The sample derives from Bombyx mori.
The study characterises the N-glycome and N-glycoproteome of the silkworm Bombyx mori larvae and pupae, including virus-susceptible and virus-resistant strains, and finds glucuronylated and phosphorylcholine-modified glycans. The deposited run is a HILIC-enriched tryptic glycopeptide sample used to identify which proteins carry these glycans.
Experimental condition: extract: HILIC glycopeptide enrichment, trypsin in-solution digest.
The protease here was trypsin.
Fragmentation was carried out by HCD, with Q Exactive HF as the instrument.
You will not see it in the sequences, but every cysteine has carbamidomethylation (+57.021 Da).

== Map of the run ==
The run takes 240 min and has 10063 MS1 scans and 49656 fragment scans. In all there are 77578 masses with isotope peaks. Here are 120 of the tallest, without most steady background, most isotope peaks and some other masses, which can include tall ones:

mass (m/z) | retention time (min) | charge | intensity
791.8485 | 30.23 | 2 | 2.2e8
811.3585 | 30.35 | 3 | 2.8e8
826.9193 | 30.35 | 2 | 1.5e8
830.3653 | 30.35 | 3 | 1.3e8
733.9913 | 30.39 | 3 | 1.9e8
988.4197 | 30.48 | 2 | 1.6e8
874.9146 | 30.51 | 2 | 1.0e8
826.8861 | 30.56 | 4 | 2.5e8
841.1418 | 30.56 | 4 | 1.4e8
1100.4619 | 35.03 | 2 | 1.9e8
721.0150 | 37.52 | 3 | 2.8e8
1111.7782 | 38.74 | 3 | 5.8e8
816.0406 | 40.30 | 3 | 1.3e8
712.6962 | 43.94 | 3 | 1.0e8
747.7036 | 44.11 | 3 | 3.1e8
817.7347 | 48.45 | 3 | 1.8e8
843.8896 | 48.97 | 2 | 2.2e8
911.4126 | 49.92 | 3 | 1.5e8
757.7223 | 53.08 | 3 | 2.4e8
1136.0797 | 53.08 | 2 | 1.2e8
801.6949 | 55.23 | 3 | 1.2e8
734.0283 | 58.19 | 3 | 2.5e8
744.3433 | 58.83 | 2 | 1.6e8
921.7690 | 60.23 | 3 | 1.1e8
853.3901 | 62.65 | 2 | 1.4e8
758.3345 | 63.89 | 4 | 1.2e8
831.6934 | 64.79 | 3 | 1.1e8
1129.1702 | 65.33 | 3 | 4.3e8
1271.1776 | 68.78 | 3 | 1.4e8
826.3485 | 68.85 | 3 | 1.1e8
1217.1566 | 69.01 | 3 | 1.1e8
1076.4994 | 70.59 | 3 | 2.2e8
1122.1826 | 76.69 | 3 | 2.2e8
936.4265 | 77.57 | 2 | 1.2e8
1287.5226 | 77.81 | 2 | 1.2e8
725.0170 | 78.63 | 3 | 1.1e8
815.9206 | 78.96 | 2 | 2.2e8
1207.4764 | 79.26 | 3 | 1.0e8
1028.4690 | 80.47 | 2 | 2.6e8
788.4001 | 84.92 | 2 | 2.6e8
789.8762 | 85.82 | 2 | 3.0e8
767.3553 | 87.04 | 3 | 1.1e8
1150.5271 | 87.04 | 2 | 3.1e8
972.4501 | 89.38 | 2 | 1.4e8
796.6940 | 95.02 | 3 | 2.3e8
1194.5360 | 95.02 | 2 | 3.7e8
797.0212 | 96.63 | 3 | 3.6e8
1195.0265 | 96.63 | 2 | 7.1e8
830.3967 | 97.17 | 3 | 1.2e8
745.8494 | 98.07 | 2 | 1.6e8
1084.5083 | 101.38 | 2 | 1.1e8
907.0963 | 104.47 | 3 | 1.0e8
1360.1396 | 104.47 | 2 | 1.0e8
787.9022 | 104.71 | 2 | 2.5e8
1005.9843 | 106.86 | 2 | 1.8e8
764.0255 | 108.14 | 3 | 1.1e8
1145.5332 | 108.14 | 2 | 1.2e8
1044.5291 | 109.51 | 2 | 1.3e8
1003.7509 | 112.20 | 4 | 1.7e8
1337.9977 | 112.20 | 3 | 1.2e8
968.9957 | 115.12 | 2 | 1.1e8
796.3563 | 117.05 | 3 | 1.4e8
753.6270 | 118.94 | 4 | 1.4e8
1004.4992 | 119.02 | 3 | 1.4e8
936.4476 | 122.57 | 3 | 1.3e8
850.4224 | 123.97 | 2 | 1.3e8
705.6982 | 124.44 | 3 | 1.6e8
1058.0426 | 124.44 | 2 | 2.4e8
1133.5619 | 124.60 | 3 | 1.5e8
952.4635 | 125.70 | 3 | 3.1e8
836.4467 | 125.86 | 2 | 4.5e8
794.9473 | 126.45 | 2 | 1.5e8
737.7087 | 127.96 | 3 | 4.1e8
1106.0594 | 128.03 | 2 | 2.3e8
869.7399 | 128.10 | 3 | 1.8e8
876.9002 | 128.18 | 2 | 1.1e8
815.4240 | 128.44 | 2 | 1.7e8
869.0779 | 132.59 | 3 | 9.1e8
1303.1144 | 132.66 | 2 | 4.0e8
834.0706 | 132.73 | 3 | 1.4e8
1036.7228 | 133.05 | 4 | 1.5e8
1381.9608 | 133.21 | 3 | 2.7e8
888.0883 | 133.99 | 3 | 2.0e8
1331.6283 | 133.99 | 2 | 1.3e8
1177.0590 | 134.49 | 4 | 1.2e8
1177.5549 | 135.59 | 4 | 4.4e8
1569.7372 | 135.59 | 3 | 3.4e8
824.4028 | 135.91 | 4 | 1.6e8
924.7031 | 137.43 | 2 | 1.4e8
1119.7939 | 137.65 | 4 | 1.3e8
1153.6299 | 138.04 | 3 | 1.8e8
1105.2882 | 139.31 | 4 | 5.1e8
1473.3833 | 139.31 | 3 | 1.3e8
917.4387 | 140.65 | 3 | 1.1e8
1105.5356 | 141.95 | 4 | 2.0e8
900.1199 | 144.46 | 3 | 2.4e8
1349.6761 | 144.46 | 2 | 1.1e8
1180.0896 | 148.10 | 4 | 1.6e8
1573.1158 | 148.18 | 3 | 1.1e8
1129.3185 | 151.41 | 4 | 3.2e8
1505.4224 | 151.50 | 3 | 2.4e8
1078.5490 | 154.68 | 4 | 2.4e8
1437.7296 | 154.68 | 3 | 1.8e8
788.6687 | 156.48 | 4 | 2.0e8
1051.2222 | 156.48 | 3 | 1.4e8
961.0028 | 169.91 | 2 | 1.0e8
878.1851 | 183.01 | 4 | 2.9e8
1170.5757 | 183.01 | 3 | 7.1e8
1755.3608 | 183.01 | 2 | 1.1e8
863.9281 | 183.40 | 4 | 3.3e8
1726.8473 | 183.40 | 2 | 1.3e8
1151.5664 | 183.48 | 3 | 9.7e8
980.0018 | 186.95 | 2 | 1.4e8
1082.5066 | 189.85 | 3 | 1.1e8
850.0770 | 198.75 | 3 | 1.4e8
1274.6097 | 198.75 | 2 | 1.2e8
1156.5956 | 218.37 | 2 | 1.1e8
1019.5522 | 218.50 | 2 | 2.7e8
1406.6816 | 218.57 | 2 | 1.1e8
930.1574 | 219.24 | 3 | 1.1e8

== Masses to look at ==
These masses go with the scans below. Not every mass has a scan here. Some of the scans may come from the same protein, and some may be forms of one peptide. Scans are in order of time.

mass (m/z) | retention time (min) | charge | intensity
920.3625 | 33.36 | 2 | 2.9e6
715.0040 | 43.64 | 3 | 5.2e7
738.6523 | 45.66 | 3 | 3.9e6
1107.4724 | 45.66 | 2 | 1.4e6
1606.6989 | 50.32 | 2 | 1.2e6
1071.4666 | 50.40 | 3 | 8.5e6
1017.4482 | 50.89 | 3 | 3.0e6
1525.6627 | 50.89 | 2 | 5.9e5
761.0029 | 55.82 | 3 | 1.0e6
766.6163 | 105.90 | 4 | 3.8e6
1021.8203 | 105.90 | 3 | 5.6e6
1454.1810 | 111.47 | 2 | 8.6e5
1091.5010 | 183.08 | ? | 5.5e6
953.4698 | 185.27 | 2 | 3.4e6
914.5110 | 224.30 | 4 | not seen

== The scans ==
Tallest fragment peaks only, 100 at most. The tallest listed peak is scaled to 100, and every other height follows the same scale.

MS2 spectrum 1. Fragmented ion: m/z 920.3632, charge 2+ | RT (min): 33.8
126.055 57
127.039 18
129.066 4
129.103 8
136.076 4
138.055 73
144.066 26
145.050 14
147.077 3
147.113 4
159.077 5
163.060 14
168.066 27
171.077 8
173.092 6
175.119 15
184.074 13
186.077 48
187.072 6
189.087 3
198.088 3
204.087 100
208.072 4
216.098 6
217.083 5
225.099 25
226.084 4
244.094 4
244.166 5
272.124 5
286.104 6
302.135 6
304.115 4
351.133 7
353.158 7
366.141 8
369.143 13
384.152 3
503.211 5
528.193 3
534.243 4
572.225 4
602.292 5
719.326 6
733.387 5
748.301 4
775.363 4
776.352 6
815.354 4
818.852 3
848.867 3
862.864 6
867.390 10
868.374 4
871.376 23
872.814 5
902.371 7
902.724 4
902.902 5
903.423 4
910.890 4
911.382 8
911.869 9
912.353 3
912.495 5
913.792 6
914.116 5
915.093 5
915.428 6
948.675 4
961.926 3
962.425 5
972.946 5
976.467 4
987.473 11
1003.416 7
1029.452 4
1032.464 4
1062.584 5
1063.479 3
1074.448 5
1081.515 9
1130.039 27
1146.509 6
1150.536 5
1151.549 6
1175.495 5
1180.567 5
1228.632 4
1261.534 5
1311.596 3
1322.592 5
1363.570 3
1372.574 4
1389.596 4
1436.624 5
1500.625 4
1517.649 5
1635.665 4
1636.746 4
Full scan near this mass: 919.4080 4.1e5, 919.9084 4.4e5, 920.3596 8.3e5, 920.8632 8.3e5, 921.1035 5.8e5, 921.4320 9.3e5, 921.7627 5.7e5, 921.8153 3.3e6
Interpretation: GSQGM[+15.9949]STTATDQYDM[+15.9949]SK - 90%
Protein: Signal recognition particle subunit SRP72 (A0A8R2M5E1)
Marked peaks: 911.87 = prec-NH3++; 911.38 = prec-H2O++; 129.10 = y1-H2O; 1003.42 = y8; 902.37 = y7; 1074.45 = y9; 1175.50 = y10; 147.11 = y1; 748.30 = b8-H2O; 136.08 = Imm-Y; 1363.57 = y12

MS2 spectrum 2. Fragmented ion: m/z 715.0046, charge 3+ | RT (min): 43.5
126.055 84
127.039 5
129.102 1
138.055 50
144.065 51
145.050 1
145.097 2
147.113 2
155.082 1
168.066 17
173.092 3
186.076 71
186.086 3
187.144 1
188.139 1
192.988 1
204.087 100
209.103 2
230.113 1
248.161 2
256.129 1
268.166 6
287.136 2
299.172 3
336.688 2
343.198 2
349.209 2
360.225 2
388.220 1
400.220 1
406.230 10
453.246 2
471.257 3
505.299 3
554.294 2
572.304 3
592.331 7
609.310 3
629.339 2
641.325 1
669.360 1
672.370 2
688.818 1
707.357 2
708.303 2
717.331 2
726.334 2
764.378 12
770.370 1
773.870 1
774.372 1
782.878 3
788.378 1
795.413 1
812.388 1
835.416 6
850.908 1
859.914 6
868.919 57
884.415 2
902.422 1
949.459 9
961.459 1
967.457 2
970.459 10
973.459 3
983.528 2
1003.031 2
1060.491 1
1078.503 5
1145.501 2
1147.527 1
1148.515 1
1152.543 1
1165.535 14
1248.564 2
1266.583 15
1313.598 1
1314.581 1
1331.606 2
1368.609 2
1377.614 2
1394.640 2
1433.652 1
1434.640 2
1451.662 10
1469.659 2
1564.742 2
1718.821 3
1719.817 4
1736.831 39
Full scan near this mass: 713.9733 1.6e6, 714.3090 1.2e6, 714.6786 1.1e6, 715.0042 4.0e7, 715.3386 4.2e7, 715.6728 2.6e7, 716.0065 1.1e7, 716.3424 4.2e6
Interpretation: unidentified

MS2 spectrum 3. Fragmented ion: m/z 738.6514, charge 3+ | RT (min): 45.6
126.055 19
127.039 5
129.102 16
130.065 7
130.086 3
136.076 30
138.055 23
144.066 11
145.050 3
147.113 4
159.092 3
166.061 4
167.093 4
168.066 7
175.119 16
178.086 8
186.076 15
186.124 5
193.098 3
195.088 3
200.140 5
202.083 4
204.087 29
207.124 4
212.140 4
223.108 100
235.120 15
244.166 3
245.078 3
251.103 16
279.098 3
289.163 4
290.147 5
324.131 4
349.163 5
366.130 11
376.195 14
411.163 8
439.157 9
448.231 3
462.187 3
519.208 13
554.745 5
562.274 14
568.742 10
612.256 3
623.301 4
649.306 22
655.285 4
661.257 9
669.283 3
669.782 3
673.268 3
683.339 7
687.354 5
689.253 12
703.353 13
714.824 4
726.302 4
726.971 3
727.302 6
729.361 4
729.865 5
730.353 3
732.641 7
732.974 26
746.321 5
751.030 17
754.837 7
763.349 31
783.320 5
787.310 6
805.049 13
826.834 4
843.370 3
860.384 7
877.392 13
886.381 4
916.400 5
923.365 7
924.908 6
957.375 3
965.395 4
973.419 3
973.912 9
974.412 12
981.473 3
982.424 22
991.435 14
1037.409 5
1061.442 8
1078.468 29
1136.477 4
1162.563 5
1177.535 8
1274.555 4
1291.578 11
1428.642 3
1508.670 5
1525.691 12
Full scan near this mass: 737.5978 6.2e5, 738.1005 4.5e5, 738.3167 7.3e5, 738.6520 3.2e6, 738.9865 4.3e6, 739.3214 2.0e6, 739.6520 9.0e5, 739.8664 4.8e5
Interpretation: SYDEGHPHNVSNNNSWSNR - 99%
Protein: TAR DNA-binding protein 43 (101737436, A0A8R1WIN6)
Marked peaks: 223.11 = a2; 763.35 = y6; 136.08 = Imm-Y; 1078.47 = y9; 732.97 = prec-NH3+++; 649.31 = y5; 982.42 = y17++; 175.12 = y1; 251.10 = b2; 235.12 = internal-HP; 562.27 = y4; 376.20 = y3; 991.44 = y8; 877.39 = y7; 519.21 = b9++; 1525.69 = y13; 689.25 = b6; 974.41 = y8-NH3; 366.13 = b3; 1291.58 = y11; 568.74 = b10++; 973.91 = y17-NH3++; 439.16 = internal-DEGH; 661.26 = a6; 1177.54 = y10; 1061.44 = y9-NH3; 860.38 = y15++; 732.64 = prec-H2O+++; 754.84 = y13-NH3++; 923.37 = b8; 924.91 = y16++; 746.32 = y6-NH3; 916.40 = y16-NH3++; 1508.67 = y13-NH3; 1037.41 = b9; 783.32 = b14++; 349.16 = internal-PHN; 1274.56 = y11-NH3; 167.09 = internal-GH-CO; 324.13 = internal-EGH; 207.12 = internal-HP-CO; 826.83 = b15++; 1136.48 = b10; 202.08 = internal-SN; 726.30 = b13++; 655.29 = y17+++; 289.16 = y2; 714.82 = y12++; 279.10 = internal-YD; 1428.64 = y12; 612.26 = b11++; 973.42 = y8-H2O; 245.08 = internal-DE; 462.19 = b8++; 159.09 = Imm-W; 195.09 = internal-GH; 448.23 = internal-PHNV; 669.78 = b12++ isotope; 669.28 = b12++

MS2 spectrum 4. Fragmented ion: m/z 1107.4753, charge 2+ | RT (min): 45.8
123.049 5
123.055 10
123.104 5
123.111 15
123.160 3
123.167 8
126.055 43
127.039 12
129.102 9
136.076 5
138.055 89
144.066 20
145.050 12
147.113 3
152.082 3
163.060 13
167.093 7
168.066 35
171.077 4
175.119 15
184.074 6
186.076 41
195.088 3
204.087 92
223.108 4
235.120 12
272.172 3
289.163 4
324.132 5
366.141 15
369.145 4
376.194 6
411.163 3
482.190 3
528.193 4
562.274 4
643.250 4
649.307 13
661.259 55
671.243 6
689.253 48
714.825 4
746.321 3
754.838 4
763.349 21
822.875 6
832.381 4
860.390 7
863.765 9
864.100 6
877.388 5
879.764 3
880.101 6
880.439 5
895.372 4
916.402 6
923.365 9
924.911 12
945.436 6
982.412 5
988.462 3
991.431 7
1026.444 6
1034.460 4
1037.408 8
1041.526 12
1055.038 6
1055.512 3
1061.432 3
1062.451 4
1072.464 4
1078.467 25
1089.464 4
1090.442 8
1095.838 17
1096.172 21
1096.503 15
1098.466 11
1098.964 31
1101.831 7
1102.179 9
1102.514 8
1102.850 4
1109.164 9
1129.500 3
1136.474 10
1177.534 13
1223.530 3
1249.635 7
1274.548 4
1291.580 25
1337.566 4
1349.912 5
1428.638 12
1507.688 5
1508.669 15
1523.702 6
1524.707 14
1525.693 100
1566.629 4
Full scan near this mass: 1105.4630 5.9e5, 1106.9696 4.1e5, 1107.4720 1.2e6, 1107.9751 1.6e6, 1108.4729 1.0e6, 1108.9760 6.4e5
Same neutral mass as scan 3, in a different charge state and at about the same time. The peaks in common include scan 3's y9, y10, y11, y12, y12++, y13, y15++ and y16++.
Interpretation: SYDEGHPHNVSNNNSWSNR - 99%
Protein: TAR DNA-binding protein 43 (101737436, A0A8R1WIN6)
Marked peaks: 1525.69 = y13; 661.26 = a6; 689.25 = b6; 1098.96 = prec-NH3++; 1291.58 = y11; 1078.47 = y9; 763.35 = y6; 1508.67 = y13-NH3; 175.12 = y1; 649.31 = y5; 1177.53 = y10; 924.91 = y16++; 1428.64 = y12; 1098.47 = prec-H2O++; 1136.47 = b10; 923.37 = b8; 1037.41 = b9; 991.43 = y8; 860.39 = y15++; 671.24 = b6-H2O; 916.40 = y16-NH3++; 376.19 = y3; 822.88 = y14-H2O++; 324.13 = internal-EGH; 136.08 = Imm-Y; 1507.69 = y13-H2O; 877.39 = y7; 714.83 = y12++; 223.11 = a2; 754.84 = y13-NH3++; 289.16 = y2; 1274.55 = y11-NH3; 562.27 = y4; 895.37 = a8; 746.32 = y6-NH3; 1061.43 = y9-NH3

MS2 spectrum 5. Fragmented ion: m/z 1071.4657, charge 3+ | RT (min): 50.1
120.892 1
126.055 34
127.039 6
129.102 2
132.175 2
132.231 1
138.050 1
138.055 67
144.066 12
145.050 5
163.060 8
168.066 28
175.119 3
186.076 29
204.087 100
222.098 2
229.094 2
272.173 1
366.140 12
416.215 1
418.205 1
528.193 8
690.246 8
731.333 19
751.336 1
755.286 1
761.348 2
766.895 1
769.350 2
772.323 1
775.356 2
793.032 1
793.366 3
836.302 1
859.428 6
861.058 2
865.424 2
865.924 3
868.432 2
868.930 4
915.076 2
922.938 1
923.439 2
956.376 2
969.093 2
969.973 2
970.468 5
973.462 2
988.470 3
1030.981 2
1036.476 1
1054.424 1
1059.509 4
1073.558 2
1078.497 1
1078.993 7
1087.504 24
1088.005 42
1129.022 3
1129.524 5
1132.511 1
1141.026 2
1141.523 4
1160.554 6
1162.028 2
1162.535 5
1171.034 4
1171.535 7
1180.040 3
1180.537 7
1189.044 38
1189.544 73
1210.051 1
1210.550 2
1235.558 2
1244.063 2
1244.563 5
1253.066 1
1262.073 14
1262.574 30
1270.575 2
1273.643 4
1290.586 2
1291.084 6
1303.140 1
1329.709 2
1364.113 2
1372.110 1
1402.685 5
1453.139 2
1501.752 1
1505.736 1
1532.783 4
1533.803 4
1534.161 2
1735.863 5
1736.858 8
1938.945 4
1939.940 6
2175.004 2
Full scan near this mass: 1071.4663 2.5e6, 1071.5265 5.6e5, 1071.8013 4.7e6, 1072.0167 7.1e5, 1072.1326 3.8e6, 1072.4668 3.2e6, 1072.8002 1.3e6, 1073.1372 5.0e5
Interpretation: N[+1038.3751]NTDNNVELTAEKPSENER - 90%
Protein: Uncharacterized protein (A0A8R2M1R8)
Marked peaks: 204.09 = oxonium HexNAc; 1189.54 = Y1++ isotope; 138.06 = oxonium HexNAc fragment; 1088.01 = Y0++ isotope; 1189.04 = Y1++; 1262.57 = Y1+Fuc++ isotope; 186.08 = oxonium HexNAc-H2O; 168.07 = oxonium HexNAc-2H2O; 1087.50 = Y0++; 731.33 = y6; 1262.07 = Y1+Fuc++; 144.07 = oxonium HexNAc fragment; 366.14 = oxonium HexHexNAc; 528.19 = oxonium Hex2HexNAc; 1160.55 = y10; 859.43 = y7; 1291.08 = Y2++ isotope; 1402.69 = y12; 970.47 = y8-H2O; 1059.51 = y9; 1273.64 = y11; 175.12 = y1; 865.92 = y15++ isotope; 988.47 = y8; 793.37 = Y1+++ isotope; 973.46 = y17++; 1290.59 = Y2++; 865.42 = y15++; 923.44 = y16++ isotope; 229.09 = b2; 922.94 = y16++; 772.32 = b7; 1501.75 = y13; 418.21 = y3; 793.03 = Y1+++

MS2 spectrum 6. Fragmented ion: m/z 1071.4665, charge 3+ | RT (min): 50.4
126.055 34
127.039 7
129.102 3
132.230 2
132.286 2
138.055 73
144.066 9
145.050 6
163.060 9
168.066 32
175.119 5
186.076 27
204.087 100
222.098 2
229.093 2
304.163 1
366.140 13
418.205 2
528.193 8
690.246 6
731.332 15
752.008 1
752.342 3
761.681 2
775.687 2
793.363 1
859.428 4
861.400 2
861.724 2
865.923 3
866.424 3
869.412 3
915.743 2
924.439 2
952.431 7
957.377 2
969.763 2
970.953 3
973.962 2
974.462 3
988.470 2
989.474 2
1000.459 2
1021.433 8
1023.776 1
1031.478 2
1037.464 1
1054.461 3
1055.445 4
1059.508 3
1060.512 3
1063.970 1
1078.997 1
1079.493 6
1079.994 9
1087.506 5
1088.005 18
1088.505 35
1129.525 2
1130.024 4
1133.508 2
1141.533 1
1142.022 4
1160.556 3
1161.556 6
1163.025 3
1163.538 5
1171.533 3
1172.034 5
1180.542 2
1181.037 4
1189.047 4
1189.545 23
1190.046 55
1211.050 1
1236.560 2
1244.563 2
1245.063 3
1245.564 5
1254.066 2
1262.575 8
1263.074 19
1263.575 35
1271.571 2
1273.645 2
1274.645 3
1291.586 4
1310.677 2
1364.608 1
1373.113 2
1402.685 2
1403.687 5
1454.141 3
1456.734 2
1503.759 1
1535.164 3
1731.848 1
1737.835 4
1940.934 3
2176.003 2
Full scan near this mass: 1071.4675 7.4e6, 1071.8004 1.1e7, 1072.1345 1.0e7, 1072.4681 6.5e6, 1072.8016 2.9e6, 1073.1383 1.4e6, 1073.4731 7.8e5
Interpretation: N[+1038.3751]NTDNNVELTAEKPSENER - 90%
Protein: Uncharacterized protein (A0A8R2M1R8)
Marked peaks: 204.09 = oxonium HexNAc; 138.06 = oxonium HexNAc fragment; 168.07 = oxonium HexNAc-2H2O; 186.08 = oxonium HexNAc-H2O; 731.33 = y6; 366.14 = oxonium HexHexNAc; 144.07 = oxonium HexNAc fragment; 528.19 = oxonium Hex2HexNAc; 175.12 = y1; 1087.51 = Y0++; 859.43 = y7; 1189.05 = Y1++; 1060.51 = y9 isotope; 1160.56 = y10; 1059.51 = y9; 989.47 = y8 isotope; 1402.69 = y12; 988.47 = y8; 229.09 = b2; 1273.65 = y11; 418.21 = y3; 304.16 = y2

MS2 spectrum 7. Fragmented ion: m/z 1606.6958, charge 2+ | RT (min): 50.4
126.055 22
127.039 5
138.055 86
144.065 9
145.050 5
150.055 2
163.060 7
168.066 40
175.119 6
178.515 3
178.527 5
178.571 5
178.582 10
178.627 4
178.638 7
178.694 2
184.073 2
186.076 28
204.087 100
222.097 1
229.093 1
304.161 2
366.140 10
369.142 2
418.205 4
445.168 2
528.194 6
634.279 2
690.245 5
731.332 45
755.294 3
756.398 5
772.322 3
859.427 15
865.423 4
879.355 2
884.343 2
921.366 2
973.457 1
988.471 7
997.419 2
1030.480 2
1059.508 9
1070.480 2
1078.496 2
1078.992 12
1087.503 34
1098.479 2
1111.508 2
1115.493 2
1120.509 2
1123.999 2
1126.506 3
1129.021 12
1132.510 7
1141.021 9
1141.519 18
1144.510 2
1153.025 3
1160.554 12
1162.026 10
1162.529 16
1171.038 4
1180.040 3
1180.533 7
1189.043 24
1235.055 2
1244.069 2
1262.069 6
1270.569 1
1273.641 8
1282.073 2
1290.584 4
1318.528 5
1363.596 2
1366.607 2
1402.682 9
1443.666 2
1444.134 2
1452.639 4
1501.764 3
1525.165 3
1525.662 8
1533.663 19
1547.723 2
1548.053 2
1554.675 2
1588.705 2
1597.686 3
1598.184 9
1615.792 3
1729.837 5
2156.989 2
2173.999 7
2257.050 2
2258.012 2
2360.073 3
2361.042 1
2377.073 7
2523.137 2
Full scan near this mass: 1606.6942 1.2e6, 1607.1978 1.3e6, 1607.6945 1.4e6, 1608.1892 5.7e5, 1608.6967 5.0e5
Interpretation: NNTDNNVELTAEKPSENER with an N-glycan of about 1038 Da, composition not settled - 90%
Protein: Uncharacterized protein (A0A8R2M1R8)
Marked peaks: 204.09 = oxonium HexNAc; 138.06 = oxonium HexNAc fragment; 731.33 = y6; 168.07 = oxonium HexNAc-2H2O; 1087.50 = Y0++; 186.08 = oxonium HexNAc-H2O; 1189.04 = Y1++; 1533.66 = Y5++; 859.43 = y7; 1160.55 = y10; 366.14 = oxonium HexHexNAc; 144.07 = oxonium HexNAc fragment; 1059.51 = y9; 1402.68 = y12; 1273.64 = y11; 2377.07 = Y1; 988.47 = y8; 2174.00 = Y0; 528.19 = oxonium Hex2HexNAc; 175.12 = y1; 1262.07 = Y1+Fuc++; 1729.84 = y15; 865.42 = y15++; 1452.64 = Y4++; 418.21 = y3; 1290.58 = Y2++; 1615.79 = y14; 772.32 = b7; 755.29 = b7-NH3; 2523.14 = Y1+Fuc; 304.16 = y2; 884.34 = b8-NH3; 634.28 = y5; 1443.67 = b13; 1098.48 = b10-NH3; 445.17 = b4; 997.42 = b9-NH3; 1030.48 = y18++; 1115.49 = b10; 229.09 = b2; 973.46 = y17++

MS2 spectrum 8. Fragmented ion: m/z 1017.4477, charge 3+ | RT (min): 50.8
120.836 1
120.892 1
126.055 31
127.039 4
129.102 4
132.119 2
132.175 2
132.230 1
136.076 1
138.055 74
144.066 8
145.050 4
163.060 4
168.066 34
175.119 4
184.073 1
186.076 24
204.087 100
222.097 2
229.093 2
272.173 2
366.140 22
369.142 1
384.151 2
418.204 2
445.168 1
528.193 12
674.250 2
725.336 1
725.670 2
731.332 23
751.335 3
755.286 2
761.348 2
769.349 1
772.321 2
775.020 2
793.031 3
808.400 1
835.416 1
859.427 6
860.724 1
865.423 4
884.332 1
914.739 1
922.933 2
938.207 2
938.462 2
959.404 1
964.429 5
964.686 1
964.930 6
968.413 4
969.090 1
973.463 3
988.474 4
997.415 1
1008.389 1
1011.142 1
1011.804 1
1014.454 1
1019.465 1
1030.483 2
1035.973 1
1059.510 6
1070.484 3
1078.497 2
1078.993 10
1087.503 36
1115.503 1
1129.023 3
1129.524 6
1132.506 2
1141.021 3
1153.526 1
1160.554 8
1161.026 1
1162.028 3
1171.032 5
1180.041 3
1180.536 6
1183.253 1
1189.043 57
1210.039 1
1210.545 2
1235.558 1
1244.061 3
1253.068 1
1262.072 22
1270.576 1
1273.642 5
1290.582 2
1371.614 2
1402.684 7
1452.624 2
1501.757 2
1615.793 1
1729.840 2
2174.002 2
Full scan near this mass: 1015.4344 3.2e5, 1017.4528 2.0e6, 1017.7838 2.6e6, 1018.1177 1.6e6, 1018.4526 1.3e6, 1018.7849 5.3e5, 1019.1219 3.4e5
Interpretation: N[+876.3223]NTDNNVELTAEKPSENER - 90%
Protein: Uncharacterized protein (A0A8R2M1R8)
Marked peaks: 204.09 = oxonium HexNAc; 138.06 = oxonium HexNAc fragment; 1189.04 = Y1++; 1087.50 = Y0++; 168.07 = oxonium HexNAc-2H2O; 186.08 = oxonium HexNAc-H2O; 731.33 = y6; 366.14 = oxonium HexHexNAc; 1262.07 = Y1+Fuc++; 528.19 = oxonium Hex2HexNAc; 144.07 = oxonium HexNAc fragment; 1160.55 = y10; 1402.68 = y12; 859.43 = y7; 1059.51 = y9; 1273.64 = y11; 175.12 = y1; 865.42 = y15++; 988.47 = y8; 793.03 = Y1+++; 973.46 = y17++; 725.67 = Y0+++ isotope; 922.93 = y16++; 2174.00 = Y0; 229.09 = b2; 1452.62 = Y4++; 1729.84 = y15; 772.32 = b7; 1371.61 = Y3++; 418.20 = y3; 1290.58 = Y2++; 1030.48 = y18++; 1501.76 = y13; 914.74 = Y3+++; 997.42 = b9-NH3; 445.17 = b4; 725.34 = Y0+++; 1014.45 = b9; 860.72 = Y2+++; 884.33 = b8-NH3; 808.40 = y14++; 1115.50 = b10; 1615.79 = y14

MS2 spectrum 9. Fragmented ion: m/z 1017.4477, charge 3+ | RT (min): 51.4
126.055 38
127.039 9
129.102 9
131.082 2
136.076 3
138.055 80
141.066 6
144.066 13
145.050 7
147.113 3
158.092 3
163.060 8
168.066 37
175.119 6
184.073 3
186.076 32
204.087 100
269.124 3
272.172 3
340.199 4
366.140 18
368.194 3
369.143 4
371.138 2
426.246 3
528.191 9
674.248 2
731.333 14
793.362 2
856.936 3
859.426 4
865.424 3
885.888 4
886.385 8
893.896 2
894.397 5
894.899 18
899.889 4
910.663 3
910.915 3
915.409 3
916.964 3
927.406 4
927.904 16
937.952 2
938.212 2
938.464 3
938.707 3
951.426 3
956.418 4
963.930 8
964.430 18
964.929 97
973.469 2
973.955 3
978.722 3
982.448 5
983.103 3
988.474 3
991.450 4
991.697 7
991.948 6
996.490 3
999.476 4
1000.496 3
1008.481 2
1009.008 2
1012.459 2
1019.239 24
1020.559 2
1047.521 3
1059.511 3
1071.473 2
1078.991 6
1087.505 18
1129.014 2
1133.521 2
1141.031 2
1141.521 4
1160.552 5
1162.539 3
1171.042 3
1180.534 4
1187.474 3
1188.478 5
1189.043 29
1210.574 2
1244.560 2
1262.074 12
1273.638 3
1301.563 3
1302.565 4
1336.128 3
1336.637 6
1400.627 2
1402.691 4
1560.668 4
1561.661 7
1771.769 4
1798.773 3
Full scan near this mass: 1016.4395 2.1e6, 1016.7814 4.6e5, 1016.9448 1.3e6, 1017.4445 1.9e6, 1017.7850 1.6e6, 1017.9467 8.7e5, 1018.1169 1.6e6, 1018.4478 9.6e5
Interpretation: N[+876.3223]NTDNNVELTAEKPSENER - 90%
Protein: Uncharacterized protein (A0A8R2M1R8)
Marked peaks: 204.09 = oxonium HexNAc; 138.06 = oxonium HexNAc fragment; 168.07 = oxonium HexNAc-2H2O; 186.08 = oxonium HexNAc-H2O; 1189.04 = Y1++; 366.14 = oxonium HexHexNAc; 1087.51 = Y0++; 731.33 = y6; 144.07 = oxonium HexNAc fragment; 1262.07 = Y1+Fuc++; 528.19 = oxonium Hex2HexNAc; 175.12 = y1; 991.95 = b18-NH3++; 1160.55 = y10; 859.43 = y7; 1402.69 = y12; 927.41 = b17-NH3++; 991.45 = b18-H2O++; 1273.64 = y11; 988.47 = y8; 1059.51 = y9; 865.42 = y15++; 158.09 = y1-NH3; 973.47 = y17++

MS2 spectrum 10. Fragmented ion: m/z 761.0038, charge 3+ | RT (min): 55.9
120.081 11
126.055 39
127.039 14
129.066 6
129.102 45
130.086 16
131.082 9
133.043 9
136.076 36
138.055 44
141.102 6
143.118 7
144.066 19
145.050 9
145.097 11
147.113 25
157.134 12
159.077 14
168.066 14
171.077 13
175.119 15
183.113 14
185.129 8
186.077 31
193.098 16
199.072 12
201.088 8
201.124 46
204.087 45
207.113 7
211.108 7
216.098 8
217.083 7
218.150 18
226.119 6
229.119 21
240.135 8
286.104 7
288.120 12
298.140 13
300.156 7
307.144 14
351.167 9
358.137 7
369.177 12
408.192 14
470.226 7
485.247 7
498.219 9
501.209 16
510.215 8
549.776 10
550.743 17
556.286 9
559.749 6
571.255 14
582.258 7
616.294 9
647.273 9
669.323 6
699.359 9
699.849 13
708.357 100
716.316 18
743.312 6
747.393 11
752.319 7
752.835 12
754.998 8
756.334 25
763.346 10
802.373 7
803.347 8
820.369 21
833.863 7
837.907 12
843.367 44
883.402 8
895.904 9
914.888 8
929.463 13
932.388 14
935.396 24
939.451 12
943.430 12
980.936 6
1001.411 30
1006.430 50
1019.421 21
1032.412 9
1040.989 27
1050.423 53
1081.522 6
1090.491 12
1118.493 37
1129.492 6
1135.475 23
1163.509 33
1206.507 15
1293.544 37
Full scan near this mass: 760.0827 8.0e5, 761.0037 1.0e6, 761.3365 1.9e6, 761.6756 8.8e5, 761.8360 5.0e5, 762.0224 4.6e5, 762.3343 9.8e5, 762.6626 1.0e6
Interpretation: RAEQACSESVIDDGGTEEEAK - 99%
Protein: Signal recognition particle subunit SRP72 (A0A8R2M5E1)
Marked peaks: 1050.42 = y10; 201.12 = y2-NH3; 129.10 = y1-H2O; 1118.49 = b10; 1163.51 = y11; 1001.41 = b9-H2O; 147.11 = y1; 935.40 = y9; 1019.42 = b9; 820.37 = y8; 218.15 = y2; 716.32 = b6; 550.74 = b10-H2O++; 501.21 = b9-H2O++; 130.09 = y1-NH3; 932.39 = b8; 288.12 = internal-GTE; 1090.49 = a10; 763.35 = y7; 556.29 = b5; 133.04 = Imm-C(cam); 616.29 = b11++; 803.35 = b7; 510.22 = b9++; 216.10 = internal-GGT; 755.00 = prec-H2O+++; 485.25 = b4; 582.26 = y11++; 559.75 = b10++

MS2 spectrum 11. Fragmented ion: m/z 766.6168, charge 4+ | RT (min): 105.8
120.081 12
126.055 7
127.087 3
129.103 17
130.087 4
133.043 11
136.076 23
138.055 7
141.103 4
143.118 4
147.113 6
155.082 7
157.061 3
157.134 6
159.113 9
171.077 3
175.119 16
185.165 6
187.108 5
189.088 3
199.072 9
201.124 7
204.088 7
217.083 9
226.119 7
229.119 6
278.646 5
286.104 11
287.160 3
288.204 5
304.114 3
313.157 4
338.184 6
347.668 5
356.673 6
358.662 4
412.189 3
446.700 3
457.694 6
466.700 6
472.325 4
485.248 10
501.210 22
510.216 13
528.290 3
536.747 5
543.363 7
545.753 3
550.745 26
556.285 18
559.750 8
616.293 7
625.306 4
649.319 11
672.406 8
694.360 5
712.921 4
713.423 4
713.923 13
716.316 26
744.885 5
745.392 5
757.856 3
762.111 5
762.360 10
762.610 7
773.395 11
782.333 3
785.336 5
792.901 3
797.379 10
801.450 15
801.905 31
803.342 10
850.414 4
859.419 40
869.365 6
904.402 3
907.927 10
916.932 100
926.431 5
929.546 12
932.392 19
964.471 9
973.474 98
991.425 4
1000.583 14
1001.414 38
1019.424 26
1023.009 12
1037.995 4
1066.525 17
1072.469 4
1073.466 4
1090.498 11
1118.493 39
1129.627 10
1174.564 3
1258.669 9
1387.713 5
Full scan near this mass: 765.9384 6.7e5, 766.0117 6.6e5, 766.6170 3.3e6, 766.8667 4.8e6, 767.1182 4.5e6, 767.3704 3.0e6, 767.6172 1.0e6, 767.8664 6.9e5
Compared with scan 10, this peptide measures about 782.45 Da heavier. Shared peaks include that scan's b6, b7, b8, b9, b9++, b10, b10++ and b11++. Shifted by that mass, divided by the ion's charge: scan 10's y1 to 929.55 (y8 here), y2 to 1000.58 (y9 here), y11++ to 973.47 (y18++ here).
Interpretation: RAEQACSESVIDDGGTEEEAKEEAAIIR - 99%
Protein: Signal recognition particle subunit SRP72 (A0A8R2M5E1)
Marked peaks: 916.93 = y17++; 973.47 = y18++; 859.42 = y16++; 1118.49 = b10; 1001.41 = b9-H2O; 801.91 = y15++; 550.75 = b10-H2O++; 716.32 = b6; 1019.42 = b9; 501.21 = b9-H2O++; 932.39 = b8; 556.29 = b5; 1066.53 = y20++; 175.12 = y1; 801.45 = y7; 1000.58 = y9; 510.22 = b9++; 1023.01 = y19++; 929.55 = y8; 1090.50 = a10; 286.10 = internal-SES-H2O; 773.40 = y14++; 133.04 = Imm-C(cam); 649.32 = y18+++; 762.36 = prec-NH3++++; 485.25 = b4; 1129.63 = y10; 907.93 = y17-H2O++; 803.34 = b7; 159.11 = internal-SV-CO; 1258.67 = y11; 199.07 = internal-SE-H2O; 217.08 = internal-SE; 964.47 = y18-H2O++; 672.41 = y6; 559.75 = b10++; 616.29 = b11++; 543.36 = y5; 201.12 = internal-ID-CO; 762.61 = prec-NH3++++ isotope; 229.12 = internal-ID; 457.69 = b8-H2O++; 466.70 = b8++; 785.34 = b7-H2O; 278.65 = b5++; 187.11 = internal-SV; 745.39 = y13++ isotope; 762.11 = prec-H2O++++; 288.20 = y2; 694.36 = y12++; 744.89 = y13++; 1387.71 = y12; 472.33 = y4; 850.41 = y16-H2O++; 358.66 = b6++; 991.43 = a9; 792.90 = y15-H2O++; 528.29 = a5; 304.11 = internal-SES; 1174.56 = y22++; 189.09 = internal-SE-CO; 904.40 = a8

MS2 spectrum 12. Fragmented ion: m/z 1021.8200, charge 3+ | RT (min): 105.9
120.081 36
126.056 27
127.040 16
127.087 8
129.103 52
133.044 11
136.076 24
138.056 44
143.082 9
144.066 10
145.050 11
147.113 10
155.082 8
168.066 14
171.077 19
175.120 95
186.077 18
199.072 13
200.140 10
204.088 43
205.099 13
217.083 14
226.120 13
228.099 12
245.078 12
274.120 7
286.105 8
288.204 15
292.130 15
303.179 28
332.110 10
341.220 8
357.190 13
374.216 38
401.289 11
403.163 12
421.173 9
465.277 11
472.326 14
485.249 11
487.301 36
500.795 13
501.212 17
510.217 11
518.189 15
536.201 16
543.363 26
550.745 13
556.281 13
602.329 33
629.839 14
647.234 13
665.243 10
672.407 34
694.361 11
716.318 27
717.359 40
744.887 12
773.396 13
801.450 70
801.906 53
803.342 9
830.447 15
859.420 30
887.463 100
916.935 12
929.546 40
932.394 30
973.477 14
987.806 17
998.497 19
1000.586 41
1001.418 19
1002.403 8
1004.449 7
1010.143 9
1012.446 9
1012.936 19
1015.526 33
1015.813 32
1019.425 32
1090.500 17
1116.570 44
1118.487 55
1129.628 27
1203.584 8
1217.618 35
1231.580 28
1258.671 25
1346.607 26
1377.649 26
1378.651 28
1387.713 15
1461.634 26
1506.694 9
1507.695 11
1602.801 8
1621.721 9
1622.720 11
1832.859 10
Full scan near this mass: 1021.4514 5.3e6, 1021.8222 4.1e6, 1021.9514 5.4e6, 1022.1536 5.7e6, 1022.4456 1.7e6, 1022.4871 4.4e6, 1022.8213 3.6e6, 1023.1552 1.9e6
Same neutral mass as scan 11, at another charge and at about the same time. Recurring here: scan 11's y12, y12++, y13++, y14++, y15++, y16++, y17++ and y18++.
Interpretation: RAEQACSESVIDDGGTEEEAKEEAAIIR - 99%
Protein: Signal recognition particle subunit SRP72 (A0A8R2M5E1)
Marked peaks: 175.12 = y1; 801.45 = y7; 1118.49 = b10; 801.91 = y15++; 1000.59 = y9; 929.55 = y8; 672.41 = y6; 1015.81 = prec-H2O+++; 1019.43 = b9; 859.42 = y16++; 932.39 = b8; 1231.58 = b11; 1129.63 = y10; 716.32 = b6; 543.36 = y5; 1346.61 = b12; 1461.63 = b13; 1258.67 = y11; 1001.42 = b9-H2O; 501.21 = b9-H2O++; 1090.50 = a10; 1387.71 = y12; 288.20 = y2; 472.33 = y4; 629.84 = y11++; 217.08 = internal-SE; 973.48 = y18++; 550.75 = b10-H2O++; 556.28 = b5; 199.07 = internal-SE-H2O; 500.80 = y9++; 773.40 = y14++; 357.19 = b3; 916.94 = y17++; 744.89 = y13++; 465.28 = y8++; 694.36 = y12++; 401.29 = y3; 510.22 = b9++; 485.25 = b4; 133.04 = Imm-C(cam); 1832.86 = y17; 200.14 = internal-AK; 143.08 = internal-AA; 1203.58 = a11; 1002.40 = b9-NH3; 1602.80 = y15

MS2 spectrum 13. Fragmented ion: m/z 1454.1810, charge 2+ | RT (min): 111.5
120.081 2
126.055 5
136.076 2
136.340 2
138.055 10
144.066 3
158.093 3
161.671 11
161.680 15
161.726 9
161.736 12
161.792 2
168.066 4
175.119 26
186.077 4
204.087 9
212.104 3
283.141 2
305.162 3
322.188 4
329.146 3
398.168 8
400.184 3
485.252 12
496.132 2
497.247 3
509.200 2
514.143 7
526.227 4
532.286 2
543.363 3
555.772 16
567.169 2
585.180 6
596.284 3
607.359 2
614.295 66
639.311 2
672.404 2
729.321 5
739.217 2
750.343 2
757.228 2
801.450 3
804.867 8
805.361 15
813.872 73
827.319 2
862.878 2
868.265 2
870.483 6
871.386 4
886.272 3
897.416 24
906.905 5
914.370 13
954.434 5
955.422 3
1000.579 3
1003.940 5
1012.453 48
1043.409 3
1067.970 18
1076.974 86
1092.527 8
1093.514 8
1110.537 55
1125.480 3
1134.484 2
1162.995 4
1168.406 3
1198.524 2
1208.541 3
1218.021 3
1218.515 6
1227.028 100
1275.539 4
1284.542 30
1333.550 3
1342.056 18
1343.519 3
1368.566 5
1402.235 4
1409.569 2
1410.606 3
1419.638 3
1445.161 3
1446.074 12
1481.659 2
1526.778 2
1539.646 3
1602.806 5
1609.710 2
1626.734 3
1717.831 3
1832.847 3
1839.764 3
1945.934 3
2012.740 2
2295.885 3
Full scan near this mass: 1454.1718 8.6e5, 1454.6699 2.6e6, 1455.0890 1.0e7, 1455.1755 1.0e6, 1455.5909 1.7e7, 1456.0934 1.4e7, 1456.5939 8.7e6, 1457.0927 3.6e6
Compared with scan 11, the neutral mass is about 156.09 Da lighter. Shared peaks include that scan's y1, y5, y6, y7 and y9. Moved by the same mass: scan 11's b5 to 400.18 (b4 here).
Interpretation: AEQACSESVIDDGGTEEEAKEEAAIIR - 90%
Protein: Signal recognition particle subunit SRP72 (A0A8R2M5E1)
Marked peaks: 175.12 = y1; 1218.52 = b23++; 1602.81 = y15; 1832.85 = y17; 329.15 = b3; 1717.83 = y16; 400.18 = b4; 543.36 = y5; 1000.58 = y9; 801.45 = y7; 1945.93 = y18; 158.09 = y1-NH3; 1445.16 = prec-H2O++; 672.40 = y6

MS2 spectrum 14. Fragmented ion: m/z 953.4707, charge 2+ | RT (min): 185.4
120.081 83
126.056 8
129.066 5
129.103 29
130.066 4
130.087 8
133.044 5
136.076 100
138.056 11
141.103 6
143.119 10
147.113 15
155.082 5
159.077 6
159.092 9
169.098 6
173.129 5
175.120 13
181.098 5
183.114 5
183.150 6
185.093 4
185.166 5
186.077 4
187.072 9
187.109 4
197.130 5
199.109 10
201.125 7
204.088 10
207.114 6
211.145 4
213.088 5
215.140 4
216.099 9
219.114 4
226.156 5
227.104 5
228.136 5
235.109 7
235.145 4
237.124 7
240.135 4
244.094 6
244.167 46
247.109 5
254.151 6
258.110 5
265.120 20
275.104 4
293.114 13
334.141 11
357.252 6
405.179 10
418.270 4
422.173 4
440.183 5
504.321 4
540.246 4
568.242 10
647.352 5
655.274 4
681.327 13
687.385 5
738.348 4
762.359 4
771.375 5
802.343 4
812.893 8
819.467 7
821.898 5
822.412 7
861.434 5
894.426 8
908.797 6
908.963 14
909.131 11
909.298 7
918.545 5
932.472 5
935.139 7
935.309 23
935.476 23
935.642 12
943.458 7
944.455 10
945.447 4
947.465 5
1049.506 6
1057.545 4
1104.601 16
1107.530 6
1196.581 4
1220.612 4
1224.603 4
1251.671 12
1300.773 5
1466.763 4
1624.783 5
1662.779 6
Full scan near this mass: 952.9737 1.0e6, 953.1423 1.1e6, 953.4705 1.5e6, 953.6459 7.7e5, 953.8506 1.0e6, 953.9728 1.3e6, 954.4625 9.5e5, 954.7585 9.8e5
Interpretation: EYFSQFGEVTDVFIPK - 99%
Protein: TAR DNA-binding protein 43 (101737436, A0A8R1WIN6)
Marked peaks: 136.08 = Imm-Y; 120.08 = Imm-F; 244.17 = y2; 129.10 = y1-H2O; 265.12 = a2; 1104.60 = y10; 147.11 = y1; 293.11 = b2; 1251.67 = y11; 334.14 = internal-FGE; 187.07 = internal-GE; 216.10 = internal-SQ; 130.09 = y1-NH3; 201.13 = internal-VT; 235.11 = internal-FS; 819.47 = y7; 159.08 = internal-GE-CO; 207.11 = internal-FS-CO; 1662.78 = b14; 357.25 = y3; 183.15 = internal-IP-CO; 226.16 = y2-H2O; 183.11 = internal-VT-H2O; 173.13 = internal-VT-CO; 440.18 = b3; 422.17 = b3-H2O; 1466.76 = y13; 275.10 = b2-H2O; 504.32 = y4; 211.15 = internal-IP; 655.27 = b5; 802.34 = b6

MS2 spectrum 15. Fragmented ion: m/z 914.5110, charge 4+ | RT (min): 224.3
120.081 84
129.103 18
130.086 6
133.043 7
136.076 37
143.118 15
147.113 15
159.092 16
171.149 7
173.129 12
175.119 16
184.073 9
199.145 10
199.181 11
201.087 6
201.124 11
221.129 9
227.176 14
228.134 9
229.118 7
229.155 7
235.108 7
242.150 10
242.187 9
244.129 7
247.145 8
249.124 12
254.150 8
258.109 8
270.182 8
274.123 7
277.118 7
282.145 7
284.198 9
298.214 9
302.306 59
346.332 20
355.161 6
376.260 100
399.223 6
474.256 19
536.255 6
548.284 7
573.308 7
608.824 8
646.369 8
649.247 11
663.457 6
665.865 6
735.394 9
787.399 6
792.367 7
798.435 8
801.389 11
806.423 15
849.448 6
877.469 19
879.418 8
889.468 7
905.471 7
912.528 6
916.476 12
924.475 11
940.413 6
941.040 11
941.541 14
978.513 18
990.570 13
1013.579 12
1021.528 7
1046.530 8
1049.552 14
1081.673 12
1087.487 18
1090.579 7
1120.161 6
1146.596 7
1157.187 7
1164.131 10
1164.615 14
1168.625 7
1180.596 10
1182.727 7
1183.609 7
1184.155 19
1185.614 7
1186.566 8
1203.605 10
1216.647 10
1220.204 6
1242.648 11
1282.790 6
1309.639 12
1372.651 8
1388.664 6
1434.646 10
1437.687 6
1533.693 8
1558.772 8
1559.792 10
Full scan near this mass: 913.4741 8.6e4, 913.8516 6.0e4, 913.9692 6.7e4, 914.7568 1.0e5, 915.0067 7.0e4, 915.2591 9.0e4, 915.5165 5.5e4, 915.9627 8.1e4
Interpretation: EASSIGSTSLLVAICSVVGFFTFVTPILLHFITK - 90%
Protein: Transmembrane protein 70 homolog, mitochondrial (A0A8R2M229)
Marked peaks: 120.08 = Imm-F; 129.10 = y1-H2O; 147.11 = y1; 941.54 = y16++ isotope; 990.57 = y17++; 1081.67 = y9; 941.04 = y16++; 1216.65 = b13; 1558.77 = b16-H2O; 1046.53 = b11; 133.04 = Imm-C(cam); 1182.73 = y10; 912.53 = y15++; 130.09 = y1-NH3; 201.09 = b2

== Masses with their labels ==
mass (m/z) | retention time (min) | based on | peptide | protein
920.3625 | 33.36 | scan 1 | GSQGM[+15.9949]STTATDQYDM[+15.9949]SK | Signal recognition particle subunit SRP72 (A0A8R2M5E1)
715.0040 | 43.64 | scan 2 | no label | -
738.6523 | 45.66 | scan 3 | SYDEGHPHNVSNNNSWSNR | TAR DNA-binding protein 43 (A0A8R1WIN6)
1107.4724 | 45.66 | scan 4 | SYDEGHPHNVSNNNSWSNR | TAR DNA-binding protein 43 (A0A8R1WIN6)
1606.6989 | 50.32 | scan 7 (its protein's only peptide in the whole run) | NNTDNNVELTAEKPSENER, glycosylated (about 1038 Da of glycan, composition uncertain) | Uncharacterized protein (A0A8R2M1R8) (rests on one peptide)
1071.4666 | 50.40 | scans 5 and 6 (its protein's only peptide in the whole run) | N[+1038.3751]NTDNNVELTAEKPSENER | Uncharacterized protein (A0A8R2M1R8) (rests on one peptide)
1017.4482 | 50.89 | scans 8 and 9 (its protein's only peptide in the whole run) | N[+876.3223]NTDNNVELTAEKPSENER | Uncharacterized protein (A0A8R2M1R8) (rests on one peptide)
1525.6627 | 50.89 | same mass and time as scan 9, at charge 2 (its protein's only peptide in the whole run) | N[+876.3223]NTDNNVELTAEKPSENER | Uncharacterized protein (A0A8R2M1R8) (rests on one peptide)
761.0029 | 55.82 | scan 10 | RAEQACSESVIDDGGTEEEAK | Signal recognition particle subunit SRP72 (A0A8R2M5E1)
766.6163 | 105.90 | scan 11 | RAEQACSESVIDDGGTEEEAKEEAAIIR | Signal recognition particle subunit SRP72 (A0A8R2M5E1)
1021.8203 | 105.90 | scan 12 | RAEQACSESVIDDGGTEEEAKEEAAIIR | Signal recognition particle subunit SRP72 (A0A8R2M5E1)
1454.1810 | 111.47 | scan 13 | AEQACSESVIDDGGTEEEAKEEAAIIR | Signal recognition particle subunit SRP72 (A0A8R2M5E1)
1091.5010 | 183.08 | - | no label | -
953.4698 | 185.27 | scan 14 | EYFSQFGEVTDVFIPK | TAR DNA-binding protein 43 (A0A8R1WIN6)
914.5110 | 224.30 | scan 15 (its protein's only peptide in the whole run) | EASSIGSTSLLVAICSVVGFFTFVTPILLHFITK | Transmembrane protein 70 homolog, mitochondrial (A0A8R2M229) (rests on one peptide)

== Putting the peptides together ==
- Scans 1, 10, 11, 12 and 13: 4 peptides of Signal recognition particle subunit SRP72 (A0A8R2M5E1). These scans cover residues 198-225 and 591-607 of its 647 residues.
- Scans 3, 4 and 14: 2 peptides of TAR DNA-binding protein 43 (101737436, A0A8R1WIN6). These scans cover residues 209-224 and 278-296 of its 411 residues.